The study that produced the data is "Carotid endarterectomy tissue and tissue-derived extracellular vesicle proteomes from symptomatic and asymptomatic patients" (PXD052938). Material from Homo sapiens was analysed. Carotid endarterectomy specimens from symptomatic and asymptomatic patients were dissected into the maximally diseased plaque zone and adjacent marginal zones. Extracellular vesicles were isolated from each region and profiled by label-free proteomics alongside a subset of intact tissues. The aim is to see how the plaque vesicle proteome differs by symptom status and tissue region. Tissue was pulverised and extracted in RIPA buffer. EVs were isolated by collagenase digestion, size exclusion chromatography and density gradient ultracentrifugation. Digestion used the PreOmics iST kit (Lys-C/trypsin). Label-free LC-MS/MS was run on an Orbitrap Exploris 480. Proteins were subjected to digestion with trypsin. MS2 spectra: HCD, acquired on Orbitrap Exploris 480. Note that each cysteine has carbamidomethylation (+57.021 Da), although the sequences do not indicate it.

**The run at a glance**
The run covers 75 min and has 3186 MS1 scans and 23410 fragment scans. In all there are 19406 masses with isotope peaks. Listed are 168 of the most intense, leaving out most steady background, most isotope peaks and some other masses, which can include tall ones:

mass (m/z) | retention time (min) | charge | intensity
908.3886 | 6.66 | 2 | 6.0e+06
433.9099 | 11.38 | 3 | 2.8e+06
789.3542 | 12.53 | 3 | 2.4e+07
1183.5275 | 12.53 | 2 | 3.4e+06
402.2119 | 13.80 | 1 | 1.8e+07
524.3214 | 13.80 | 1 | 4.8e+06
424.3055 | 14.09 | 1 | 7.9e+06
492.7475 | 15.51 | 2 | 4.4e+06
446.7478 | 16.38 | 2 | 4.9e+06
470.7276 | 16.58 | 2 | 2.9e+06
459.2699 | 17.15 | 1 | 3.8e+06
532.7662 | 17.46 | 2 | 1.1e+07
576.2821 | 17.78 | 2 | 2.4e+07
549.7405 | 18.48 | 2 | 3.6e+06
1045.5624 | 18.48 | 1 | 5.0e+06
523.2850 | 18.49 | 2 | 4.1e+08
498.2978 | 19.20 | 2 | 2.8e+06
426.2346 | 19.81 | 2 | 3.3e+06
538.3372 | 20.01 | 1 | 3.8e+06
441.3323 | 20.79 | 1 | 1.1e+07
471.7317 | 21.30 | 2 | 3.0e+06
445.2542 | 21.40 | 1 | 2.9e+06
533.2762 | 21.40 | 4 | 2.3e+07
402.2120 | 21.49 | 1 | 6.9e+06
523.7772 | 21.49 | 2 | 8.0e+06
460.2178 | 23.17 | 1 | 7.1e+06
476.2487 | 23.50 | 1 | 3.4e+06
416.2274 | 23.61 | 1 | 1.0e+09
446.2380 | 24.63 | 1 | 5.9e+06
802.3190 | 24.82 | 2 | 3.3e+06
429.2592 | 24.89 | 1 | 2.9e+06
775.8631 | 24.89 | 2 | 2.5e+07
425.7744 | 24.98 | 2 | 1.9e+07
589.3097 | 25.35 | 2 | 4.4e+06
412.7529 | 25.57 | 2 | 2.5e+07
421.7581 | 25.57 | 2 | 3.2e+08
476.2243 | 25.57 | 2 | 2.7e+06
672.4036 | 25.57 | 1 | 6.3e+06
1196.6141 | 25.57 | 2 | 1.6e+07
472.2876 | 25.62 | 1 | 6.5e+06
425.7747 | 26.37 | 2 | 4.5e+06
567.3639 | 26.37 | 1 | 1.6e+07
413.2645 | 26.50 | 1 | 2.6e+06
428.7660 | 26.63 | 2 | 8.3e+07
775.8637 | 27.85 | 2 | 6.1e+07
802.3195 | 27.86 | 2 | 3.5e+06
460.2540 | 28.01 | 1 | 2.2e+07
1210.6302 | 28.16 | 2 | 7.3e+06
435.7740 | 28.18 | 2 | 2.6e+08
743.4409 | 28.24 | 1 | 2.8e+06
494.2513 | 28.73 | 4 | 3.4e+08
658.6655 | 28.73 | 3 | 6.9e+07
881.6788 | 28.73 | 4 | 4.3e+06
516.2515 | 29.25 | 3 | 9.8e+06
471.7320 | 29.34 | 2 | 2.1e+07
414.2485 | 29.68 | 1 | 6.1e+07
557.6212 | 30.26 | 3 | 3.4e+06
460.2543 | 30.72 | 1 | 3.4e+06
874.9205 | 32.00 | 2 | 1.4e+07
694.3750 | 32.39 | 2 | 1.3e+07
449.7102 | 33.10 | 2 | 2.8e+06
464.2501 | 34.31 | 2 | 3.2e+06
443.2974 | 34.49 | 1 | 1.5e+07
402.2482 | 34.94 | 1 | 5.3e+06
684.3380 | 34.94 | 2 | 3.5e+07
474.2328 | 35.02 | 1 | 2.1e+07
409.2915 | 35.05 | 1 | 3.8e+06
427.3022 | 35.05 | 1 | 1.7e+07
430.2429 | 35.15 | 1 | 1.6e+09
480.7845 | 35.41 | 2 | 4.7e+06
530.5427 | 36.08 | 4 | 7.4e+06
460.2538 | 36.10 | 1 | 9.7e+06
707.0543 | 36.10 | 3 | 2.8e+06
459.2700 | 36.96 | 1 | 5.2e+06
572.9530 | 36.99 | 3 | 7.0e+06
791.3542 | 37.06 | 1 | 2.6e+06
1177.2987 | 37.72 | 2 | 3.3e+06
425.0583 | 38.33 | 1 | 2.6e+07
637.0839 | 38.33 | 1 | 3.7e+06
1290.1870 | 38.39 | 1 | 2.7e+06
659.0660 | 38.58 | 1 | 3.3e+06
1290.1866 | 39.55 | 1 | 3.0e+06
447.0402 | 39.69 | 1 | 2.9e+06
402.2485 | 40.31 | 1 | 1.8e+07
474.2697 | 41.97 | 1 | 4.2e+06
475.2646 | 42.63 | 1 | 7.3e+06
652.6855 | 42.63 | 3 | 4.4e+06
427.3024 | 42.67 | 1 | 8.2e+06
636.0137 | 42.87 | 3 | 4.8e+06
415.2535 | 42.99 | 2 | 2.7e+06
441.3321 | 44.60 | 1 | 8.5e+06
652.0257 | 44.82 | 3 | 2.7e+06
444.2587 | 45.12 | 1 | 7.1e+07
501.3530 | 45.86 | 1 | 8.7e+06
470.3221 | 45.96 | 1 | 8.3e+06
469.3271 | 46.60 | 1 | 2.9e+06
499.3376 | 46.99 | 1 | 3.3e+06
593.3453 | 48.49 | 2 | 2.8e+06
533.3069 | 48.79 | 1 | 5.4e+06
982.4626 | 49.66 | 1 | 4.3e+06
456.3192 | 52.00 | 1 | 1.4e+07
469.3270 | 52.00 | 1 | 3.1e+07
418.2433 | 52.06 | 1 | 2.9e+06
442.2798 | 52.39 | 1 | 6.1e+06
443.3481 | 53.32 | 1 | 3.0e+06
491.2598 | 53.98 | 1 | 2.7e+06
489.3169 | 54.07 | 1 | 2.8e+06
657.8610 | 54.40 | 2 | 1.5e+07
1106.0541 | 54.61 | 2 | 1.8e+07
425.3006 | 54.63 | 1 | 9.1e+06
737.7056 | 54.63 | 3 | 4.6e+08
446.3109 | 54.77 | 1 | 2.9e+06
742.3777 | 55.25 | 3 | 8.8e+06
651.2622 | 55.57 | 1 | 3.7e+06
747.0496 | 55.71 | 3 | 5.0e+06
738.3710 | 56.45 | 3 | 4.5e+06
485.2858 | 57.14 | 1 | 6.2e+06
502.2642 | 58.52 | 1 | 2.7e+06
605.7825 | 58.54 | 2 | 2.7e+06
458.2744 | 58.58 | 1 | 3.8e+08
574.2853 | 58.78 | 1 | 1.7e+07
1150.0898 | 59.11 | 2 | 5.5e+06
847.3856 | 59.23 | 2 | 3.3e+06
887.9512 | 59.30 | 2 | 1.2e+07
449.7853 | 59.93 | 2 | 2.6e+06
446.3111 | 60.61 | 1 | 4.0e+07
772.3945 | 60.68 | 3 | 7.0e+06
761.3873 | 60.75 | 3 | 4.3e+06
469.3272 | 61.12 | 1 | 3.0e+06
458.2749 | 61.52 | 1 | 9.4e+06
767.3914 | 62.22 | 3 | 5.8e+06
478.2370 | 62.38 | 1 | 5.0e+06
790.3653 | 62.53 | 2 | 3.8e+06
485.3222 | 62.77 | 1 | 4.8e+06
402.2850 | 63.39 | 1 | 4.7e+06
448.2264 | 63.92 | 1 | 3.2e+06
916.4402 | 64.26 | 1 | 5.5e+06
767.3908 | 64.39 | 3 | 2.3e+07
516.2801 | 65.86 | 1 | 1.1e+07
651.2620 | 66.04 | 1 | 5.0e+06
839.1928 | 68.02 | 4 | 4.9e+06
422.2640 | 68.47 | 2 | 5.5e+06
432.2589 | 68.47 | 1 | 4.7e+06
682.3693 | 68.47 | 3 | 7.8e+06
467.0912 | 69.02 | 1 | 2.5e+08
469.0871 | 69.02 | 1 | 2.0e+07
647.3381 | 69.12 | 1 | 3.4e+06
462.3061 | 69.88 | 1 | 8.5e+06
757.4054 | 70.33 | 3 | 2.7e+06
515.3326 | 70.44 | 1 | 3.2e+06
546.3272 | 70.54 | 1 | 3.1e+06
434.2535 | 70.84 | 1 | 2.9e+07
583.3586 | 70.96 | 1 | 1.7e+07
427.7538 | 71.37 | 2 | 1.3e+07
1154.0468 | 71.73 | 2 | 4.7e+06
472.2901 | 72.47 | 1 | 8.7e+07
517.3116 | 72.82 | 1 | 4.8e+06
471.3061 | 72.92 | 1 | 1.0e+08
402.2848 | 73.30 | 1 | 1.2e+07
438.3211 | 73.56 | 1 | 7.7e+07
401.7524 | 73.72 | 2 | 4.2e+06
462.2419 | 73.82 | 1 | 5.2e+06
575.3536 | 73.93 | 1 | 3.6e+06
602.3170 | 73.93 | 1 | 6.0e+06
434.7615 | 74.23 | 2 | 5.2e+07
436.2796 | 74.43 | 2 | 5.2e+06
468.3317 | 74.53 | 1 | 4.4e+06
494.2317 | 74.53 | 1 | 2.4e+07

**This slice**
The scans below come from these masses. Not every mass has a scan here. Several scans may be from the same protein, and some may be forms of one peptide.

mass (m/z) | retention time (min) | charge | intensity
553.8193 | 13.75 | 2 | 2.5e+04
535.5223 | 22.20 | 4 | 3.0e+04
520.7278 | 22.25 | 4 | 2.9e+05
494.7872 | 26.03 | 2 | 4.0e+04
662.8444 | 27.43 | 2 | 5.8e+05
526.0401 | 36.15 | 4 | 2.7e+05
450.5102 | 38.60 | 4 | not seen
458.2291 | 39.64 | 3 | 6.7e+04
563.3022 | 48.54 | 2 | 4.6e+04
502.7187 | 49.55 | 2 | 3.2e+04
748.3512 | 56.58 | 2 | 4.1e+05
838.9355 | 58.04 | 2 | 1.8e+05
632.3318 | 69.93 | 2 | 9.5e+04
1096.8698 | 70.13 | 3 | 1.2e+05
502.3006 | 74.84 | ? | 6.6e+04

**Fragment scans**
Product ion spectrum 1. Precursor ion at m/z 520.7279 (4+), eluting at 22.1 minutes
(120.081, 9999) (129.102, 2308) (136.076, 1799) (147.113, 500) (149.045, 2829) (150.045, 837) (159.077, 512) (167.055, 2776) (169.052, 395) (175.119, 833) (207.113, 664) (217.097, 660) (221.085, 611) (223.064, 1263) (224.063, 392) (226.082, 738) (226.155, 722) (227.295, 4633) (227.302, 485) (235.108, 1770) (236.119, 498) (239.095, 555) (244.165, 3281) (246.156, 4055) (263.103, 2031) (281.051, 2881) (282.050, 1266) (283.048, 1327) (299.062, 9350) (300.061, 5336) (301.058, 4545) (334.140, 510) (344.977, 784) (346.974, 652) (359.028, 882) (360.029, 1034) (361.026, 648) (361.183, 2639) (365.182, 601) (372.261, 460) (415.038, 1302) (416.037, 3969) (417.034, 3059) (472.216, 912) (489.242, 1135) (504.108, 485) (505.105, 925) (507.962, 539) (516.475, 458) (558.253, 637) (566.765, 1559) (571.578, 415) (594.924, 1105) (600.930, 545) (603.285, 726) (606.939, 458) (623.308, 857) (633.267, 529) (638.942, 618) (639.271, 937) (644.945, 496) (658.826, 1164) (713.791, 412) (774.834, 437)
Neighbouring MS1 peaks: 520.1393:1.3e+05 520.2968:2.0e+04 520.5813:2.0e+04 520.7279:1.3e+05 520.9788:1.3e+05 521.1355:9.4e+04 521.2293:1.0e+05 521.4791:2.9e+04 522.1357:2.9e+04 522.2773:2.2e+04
Proposed peptide: unassigned

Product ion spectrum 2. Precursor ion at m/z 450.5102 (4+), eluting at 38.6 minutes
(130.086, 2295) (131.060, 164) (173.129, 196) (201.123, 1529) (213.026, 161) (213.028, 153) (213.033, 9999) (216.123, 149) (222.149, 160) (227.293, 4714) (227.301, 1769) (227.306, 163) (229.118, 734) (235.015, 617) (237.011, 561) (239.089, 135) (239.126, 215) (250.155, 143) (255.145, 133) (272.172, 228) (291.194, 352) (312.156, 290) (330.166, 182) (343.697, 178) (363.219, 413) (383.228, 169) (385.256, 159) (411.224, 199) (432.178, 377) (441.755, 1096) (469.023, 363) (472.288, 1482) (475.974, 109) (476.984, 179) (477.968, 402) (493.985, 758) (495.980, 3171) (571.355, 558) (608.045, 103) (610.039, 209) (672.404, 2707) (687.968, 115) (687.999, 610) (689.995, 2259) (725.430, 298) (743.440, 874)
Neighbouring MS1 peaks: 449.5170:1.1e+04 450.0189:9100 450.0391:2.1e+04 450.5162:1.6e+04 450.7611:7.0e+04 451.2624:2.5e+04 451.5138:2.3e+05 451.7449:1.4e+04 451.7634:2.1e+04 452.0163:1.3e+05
Proposed peptide: none found

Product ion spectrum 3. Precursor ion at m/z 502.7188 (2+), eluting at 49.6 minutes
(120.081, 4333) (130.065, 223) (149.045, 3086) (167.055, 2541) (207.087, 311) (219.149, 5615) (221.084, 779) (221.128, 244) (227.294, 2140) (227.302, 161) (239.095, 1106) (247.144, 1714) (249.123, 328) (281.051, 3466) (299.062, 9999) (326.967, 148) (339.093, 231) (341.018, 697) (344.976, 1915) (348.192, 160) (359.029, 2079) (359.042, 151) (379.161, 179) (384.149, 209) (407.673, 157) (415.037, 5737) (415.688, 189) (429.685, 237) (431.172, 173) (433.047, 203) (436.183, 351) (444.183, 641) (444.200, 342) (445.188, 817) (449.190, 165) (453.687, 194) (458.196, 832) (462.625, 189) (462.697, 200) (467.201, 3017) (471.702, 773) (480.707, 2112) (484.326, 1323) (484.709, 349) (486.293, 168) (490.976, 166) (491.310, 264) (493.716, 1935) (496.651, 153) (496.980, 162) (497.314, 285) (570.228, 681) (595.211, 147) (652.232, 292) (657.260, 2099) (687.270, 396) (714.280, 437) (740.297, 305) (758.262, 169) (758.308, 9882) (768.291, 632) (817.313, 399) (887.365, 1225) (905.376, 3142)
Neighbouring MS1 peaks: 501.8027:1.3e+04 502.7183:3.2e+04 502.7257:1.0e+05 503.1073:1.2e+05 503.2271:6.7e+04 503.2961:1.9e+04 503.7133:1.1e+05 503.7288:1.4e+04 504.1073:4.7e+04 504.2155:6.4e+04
Proposed peptide: VCYFMER
Chance of being right: 0.80
Close rivals: anything else - 0.20
From: Dynein axonemal heavy chain 9 (DNAH9, Q9NYC9), if the peptide is right
Peaks accounted for: y6 905.38, b4 570.23, y6-18 887.37, y6-18^2 444.18, parent-18^2 493.72, F immonium 120.08

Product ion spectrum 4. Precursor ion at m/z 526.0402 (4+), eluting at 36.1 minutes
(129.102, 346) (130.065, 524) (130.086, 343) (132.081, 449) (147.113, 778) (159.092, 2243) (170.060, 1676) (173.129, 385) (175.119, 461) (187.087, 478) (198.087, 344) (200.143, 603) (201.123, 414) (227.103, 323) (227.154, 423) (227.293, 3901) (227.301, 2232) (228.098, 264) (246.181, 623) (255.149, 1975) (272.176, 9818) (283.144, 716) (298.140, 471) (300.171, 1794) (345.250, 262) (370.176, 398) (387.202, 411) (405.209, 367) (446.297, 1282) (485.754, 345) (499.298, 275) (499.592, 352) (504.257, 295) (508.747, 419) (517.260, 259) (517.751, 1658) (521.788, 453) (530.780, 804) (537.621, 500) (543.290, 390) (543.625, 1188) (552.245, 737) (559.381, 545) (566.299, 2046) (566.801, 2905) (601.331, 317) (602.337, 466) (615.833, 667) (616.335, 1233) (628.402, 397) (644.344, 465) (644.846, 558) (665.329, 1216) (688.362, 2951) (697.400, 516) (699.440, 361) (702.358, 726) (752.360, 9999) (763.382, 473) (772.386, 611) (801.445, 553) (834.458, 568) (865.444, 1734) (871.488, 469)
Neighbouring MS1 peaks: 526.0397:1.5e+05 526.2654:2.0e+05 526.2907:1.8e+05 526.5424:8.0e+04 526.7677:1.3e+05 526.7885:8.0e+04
Proposed peptide: GRVSVPTHPEAVGDAS(-h2o)LTVVK
Chance of being right: 0.80
Close rivals: GRVSVPTHPEAVGD(-h2o)ASLTVVK - 0.05
From: Versican core protein (VCAN, P13611)
Peaks accounted for (best match): y1 147.11, y2 246.18, y3 345.25, y3^2 173.13, y4 446.30, y5 559.38, y6 628.40, y7 699.44, y9 871.49, b5 499.30, b7 697.40, b8 834.46, b10^2 530.78, b11^2 566.30, b12^2 615.83, b13^2 644.34, y1-18 129.10, y1-17 130.09, parent-17^4 521.79, b13^2 isotope 644.85

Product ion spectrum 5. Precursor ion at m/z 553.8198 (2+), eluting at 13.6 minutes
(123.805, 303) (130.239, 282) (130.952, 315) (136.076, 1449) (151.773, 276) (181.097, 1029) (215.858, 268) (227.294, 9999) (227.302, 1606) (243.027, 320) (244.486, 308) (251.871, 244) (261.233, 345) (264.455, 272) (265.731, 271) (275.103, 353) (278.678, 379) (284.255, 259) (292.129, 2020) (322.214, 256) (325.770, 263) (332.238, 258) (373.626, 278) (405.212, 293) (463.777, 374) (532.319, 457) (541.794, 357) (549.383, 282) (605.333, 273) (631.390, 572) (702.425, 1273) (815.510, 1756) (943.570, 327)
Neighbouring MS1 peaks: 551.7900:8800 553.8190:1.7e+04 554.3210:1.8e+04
Proposed peptide: YQLAVTQRK
Chance of being right: 0.99
From: Amine oxidase [copper-containing] 3 (AOC3, Q16853)
Peaks accounted for: y4 532.32, y5 631.39, y6 702.43, y7 815.51, y8 943.57, b2 292.13, b3 405.21, y8-17^2 463.78, b2-17 275.10, Y immonium 136.08

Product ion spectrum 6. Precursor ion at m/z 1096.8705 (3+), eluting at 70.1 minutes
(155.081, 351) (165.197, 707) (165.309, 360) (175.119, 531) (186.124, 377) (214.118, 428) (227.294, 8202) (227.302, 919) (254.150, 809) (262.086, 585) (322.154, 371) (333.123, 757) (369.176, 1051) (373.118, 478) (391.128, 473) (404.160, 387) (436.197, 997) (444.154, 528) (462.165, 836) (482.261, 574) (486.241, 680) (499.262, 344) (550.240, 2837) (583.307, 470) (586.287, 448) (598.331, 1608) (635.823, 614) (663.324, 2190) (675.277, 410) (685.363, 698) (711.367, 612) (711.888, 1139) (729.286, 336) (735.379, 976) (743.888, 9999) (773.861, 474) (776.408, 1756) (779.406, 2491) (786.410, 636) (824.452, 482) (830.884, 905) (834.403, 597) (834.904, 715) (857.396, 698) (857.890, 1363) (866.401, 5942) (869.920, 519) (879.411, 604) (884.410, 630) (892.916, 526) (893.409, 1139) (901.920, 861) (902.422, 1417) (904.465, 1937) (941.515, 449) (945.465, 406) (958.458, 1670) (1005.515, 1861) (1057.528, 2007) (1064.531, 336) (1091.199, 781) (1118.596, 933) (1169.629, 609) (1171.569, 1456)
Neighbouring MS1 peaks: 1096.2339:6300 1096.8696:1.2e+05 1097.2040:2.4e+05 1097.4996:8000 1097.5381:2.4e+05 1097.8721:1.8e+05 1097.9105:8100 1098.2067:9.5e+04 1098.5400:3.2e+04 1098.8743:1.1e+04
Proposed peptide: DLRNVSTGDVNVEM(ox)NAAPGVDLTQLLNNM(ox)R
Chance of being right: 0.99
From: Keratin, type I cytoskeletal 10 (KRT10, P13645) (or a close relative)
Peaks accounted for: y1 175.12, y2 322.15, y3 436.20, y4 550.24, y5 663.32, y6 776.41, y7 904.47, y8 1005.52, y9 1118.60, y13^2 743.89, y14^2 779.41, y17^2 945.47, b4 499.26, b5 598.33, b6 685.36, b7 786.41, b9 958.46, b10 1057.53, b11 1171.57, b11^2 586.29, b12^2 635.82, b14^2 773.86, b15^2 830.88, b16^2 866.40, b17^2 901.92, y4-64 486.24, y8-64 941.52, y10-64 1169.63, y13-64^2 711.89, y13-17^2 735.38, b16-18^2 857.40, b16-17^2 857.89, b17-18^2 892.92, b17-17^2 893.41, parent-17^3 1091.20, int PG 155.08, int NV-28 186.12, int NV 214.12, int PGV 254.15, int M(ox)N 262.09, int M(ox)NA 333.12, int PGVD 369.18, int EM(ox)N-18 373.12, int EM(ox)N 391.13, int M(ox)NAA 404.16, int EM(ox)NA 462.17, int PGVDL 482.26, int PGVDLT 583.31, b17^2 isotope 902.42

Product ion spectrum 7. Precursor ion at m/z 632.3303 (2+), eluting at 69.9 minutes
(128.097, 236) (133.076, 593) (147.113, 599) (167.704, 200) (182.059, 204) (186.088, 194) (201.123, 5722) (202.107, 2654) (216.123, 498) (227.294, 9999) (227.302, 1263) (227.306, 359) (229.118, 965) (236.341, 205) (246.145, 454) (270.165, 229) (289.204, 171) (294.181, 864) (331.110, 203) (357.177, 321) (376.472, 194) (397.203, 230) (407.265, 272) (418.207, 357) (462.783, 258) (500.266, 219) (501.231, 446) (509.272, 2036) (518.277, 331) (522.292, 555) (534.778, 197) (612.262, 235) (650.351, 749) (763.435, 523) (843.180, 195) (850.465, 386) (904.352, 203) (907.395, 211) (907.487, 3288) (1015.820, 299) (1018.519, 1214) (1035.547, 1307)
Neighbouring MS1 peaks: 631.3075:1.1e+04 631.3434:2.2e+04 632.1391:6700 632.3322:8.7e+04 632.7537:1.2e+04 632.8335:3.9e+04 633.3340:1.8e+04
Proposed peptide: DIQGSLQDIFK
Chance of being right: 0.99
From: Cadherin-13 (CDH13, P55290)
Peaks accounted for: y1 147.11, y2 294.18, y3 407.27, y4 522.29, y5 650.35, y6 763.44, y7 850.47, y8 907.49, y9 1035.55, y9^2 518.28, b2 229.12, b3 357.18, b5 501.23, y9-17 1018.52, y9-18^2 509.27, a2 201.12, int QG 186.09

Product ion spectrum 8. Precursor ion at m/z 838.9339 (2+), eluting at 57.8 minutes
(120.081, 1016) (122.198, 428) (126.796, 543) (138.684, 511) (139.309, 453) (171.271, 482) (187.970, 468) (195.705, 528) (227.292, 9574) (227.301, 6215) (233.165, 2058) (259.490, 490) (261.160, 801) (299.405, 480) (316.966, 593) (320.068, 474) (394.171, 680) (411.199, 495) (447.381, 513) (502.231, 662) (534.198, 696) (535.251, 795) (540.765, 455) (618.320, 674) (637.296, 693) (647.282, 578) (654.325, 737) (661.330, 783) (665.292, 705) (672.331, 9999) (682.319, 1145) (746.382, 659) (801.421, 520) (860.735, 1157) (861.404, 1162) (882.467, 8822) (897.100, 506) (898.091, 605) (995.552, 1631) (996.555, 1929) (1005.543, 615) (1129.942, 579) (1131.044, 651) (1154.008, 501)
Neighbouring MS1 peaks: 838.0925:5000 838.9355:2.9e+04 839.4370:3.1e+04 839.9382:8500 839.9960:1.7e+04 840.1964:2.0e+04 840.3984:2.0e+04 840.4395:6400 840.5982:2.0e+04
Proposed peptide: FLSNGYIPIPGQQDK
Chance of being right: 0.90
From: Myosin-10 (MYH10, P35580)
Peaks accounted for: y6 672.33, y8 882.47, y9 995.55, b2 261.16, b6 682.32, b9 1005.54, y6-18 654.33, b5-17 502.23, b6-17 665.29, a2 233.17, int PGQQ 411.20, F immonium 120.08, y9 isotope 996.56

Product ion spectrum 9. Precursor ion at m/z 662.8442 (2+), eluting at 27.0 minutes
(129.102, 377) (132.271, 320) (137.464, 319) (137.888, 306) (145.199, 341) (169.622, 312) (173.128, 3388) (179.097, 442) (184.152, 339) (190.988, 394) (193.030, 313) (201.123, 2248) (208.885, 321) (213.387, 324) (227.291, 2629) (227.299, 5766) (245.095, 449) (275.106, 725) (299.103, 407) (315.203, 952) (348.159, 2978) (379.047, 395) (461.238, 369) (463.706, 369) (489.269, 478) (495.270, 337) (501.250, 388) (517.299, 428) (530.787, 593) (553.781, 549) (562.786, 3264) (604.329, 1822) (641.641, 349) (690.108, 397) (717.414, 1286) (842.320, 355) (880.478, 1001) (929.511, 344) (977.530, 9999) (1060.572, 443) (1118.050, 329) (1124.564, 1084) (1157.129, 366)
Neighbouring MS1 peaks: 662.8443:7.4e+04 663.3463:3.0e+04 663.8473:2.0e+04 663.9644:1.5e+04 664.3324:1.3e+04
Proposed peptide: TVM(ox)PYISTTPAK
Chance of being right: 0.99
From: Integrin beta-1 (ITGB1, P05556)
Peaks accounted for: y3 315.20, y5 517.30, y6 604.33, y7 717.41, y8 880.48, y9 977.53, y9^2 489.27, y10 1124.56, y10^2 562.79, b2 201.12, b3 348.16, y1-18 129.10, y10-64 1060.57, y10-64^2 530.79, y10-18^2 553.78, a2 173.13, int M(ox)P 245.10, int PYIS 461.24

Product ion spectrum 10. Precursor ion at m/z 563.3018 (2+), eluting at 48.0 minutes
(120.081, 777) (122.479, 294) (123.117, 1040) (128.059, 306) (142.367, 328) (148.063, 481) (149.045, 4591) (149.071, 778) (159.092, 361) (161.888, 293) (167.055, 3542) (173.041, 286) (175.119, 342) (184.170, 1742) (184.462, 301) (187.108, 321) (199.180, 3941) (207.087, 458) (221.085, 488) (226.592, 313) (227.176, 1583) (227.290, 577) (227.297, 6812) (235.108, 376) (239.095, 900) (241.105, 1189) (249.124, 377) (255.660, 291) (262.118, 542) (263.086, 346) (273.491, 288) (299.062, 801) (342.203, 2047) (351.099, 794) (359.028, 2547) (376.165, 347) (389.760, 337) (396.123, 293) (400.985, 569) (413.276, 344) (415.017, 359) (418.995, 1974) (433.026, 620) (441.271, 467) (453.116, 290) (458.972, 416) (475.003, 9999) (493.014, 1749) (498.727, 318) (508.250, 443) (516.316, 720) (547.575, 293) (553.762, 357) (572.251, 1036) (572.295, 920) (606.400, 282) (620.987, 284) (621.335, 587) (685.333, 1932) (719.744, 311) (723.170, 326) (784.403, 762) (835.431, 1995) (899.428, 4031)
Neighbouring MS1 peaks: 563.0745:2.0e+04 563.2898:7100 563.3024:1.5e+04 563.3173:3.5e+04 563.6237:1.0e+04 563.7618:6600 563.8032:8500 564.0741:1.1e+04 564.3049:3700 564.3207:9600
Proposed peptide: LIDVISM(ox)YR
Chance of being right: 0.99
From: Apolipoprotein B-100 (APOB, P04114)
Peaks accounted for: y1 175.12, y4 572.25, y5 685.33, y6 784.40, y7 899.43, b2 227.18, b3 342.20, b4 441.27, y4-64 508.25, y5-64 621.34, y7-64 835.43, a2 199.18, a4 413.28

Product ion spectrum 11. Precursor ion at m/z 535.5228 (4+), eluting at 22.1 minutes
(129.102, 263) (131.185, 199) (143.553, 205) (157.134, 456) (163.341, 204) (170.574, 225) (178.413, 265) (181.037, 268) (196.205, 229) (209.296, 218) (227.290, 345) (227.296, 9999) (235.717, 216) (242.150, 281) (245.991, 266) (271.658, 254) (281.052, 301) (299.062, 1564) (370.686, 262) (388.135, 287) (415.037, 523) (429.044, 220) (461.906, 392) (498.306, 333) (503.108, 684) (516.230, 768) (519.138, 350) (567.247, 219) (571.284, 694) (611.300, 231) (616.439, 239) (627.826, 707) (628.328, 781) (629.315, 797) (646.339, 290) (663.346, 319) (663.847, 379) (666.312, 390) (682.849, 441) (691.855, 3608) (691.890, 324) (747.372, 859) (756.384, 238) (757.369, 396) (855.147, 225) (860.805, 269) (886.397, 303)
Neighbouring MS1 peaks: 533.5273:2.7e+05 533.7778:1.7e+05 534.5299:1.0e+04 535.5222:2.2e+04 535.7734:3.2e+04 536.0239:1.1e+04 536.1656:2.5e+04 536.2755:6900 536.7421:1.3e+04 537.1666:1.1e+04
Proposed peptide: KEEELQGALARGDDETLHK
Chance of being right: 0.90
From: Myosin-10 (MYH10, P35580)
Peaks accounted for: y4 498.31, y10^2 571.28, y11^2 627.83, y12^2 663.35, y13^2 691.86, b4 516.23, b5 629.32, b6 757.37, y1-18 129.10, y13-18^2 682.85, y14-17^2 747.37, b5-18 611.30, int GAL 242.15, int EEE 388.14, y11^2 isotope 628.33, y12^2 isotope 663.85

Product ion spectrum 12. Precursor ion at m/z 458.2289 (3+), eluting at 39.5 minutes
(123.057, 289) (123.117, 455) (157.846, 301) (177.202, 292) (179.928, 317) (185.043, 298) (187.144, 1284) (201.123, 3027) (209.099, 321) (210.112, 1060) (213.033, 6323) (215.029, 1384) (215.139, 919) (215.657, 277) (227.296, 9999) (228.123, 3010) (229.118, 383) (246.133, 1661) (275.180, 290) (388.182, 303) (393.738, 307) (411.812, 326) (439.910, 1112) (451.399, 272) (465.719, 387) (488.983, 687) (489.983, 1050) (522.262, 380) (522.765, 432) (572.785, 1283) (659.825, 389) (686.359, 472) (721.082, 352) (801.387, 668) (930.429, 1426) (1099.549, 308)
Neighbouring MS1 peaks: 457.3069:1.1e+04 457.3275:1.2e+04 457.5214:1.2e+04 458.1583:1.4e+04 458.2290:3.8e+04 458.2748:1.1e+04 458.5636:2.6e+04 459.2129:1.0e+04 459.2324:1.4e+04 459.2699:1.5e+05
Proposed peptide: DLTLEDYGRYK
Chance of being right: 0.90
From: Hyaluronan and proteoglycan link protein 1 (HAPLN1, P10915)
Peaks accounted for: y5 686.36, y6 801.39, y7 930.43, y7^2 465.72, y8^2 522.26, y9^2 572.79, b2 229.12, a2 201.12, y8^2 isotope 522.77

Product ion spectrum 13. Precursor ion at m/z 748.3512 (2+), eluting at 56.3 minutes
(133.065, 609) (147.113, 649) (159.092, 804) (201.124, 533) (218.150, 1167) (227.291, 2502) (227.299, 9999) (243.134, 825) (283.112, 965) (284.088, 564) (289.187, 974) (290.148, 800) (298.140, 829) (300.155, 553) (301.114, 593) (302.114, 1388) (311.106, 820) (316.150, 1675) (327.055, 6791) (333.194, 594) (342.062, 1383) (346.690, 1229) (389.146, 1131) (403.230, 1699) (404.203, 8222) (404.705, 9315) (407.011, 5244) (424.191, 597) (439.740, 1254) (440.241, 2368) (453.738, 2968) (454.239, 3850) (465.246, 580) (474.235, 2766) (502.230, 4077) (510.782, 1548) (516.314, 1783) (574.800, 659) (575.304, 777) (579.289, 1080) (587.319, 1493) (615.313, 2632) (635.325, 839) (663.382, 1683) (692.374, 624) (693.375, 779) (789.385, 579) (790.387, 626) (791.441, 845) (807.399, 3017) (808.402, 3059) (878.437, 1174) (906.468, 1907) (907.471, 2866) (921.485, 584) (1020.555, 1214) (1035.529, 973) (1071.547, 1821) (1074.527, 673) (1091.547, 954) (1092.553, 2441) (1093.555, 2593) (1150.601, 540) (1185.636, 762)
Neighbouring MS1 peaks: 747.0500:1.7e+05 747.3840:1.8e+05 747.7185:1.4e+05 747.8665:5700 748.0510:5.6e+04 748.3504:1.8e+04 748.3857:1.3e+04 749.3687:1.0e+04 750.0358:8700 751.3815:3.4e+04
Proposed peptide: QAEMLDDLM(ox)EKR with an M+1 precursor
Chance of being right: 0.50
Close rivals: anything else - 0.50
From: Adenylate kinase 2, mitochondrial (AK2, P54819), if the peptide is right
Peaks accounted for: y4 579.29, y5 692.37, y6 807.40, y6^2 404.20, y6-18 789.39, y6^2 isotope 404.71, y5 isotope 693.38, y6-18 isotope 790.39, y6 isotope 808.40

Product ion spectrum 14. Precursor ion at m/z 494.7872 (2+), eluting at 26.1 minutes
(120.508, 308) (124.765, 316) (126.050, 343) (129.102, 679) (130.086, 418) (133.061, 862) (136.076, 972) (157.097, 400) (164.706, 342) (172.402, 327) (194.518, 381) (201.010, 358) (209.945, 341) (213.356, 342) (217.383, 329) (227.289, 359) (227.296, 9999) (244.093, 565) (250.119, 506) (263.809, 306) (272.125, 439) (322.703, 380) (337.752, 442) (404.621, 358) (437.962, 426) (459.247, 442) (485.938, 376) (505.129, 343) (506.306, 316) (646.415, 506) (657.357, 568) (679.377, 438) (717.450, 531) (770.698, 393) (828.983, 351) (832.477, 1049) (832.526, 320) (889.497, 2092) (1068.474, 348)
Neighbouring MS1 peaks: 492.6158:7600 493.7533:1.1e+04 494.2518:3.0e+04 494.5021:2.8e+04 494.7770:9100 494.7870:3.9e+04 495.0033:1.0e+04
Proposed peptide: VGDASLTVVK
Chance of being right: 0.90
From: Versican core protein (VCAN, P13611)
Peaks accounted for: y6 646.42, y7 717.45, y8 832.48, y9 889.50, b2 157.10, b3 272.13, y1-17 130.09, a2 129.10, int GDA 244.09

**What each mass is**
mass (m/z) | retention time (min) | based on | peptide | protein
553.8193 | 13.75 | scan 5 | YQLAVTQRK | AOC3
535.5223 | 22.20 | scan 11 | KEEELQGALARGDDETLHK | MYH10
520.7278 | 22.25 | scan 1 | unknown | -
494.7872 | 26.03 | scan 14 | VGDASLTVVK | VCAN
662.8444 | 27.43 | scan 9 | TVM(ox)PYISTTPAK | ITGB1
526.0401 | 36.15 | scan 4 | GRVSVPTHPEAVGDAS(-h2o)LTVVK (site uncertain) | VCAN
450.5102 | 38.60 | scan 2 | unknown | -
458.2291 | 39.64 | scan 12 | DLTLEDYGRYK | HAPLN1
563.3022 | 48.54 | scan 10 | LIDVISM(ox)YR | APOB
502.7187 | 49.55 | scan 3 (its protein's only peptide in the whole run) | VCYFMER (uncertain) | DNAH9, if the peptide is right (rests on one peptide)
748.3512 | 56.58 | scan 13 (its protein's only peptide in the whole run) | QAEMLDDLM(ox)EKR with an M+1 precursor (only a guess) | AK2, if the peptide is right (rests on one peptide)
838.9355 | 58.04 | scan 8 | FLSNGYIPIPGQQDK | MYH10
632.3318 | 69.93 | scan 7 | DIQGSLQDIFK | CDH13
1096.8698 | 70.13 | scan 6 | DLRNVSTGDVNVEM(ox)NAAPGVDLTQLLNNM(ox)R | KRT10 (or a close relative)
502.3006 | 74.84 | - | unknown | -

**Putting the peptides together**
- Scans 4 and 14: 2 peptides of Versican core protein (VCAN, P13611). These scans cover residues 99-119 of its 3396 residues.
- Scans 8 and 11: 2 peptides of Myosin-10 (MYH10, P35580). These scans cover residues 309-323 and 1088-1106 of its 1976 residues.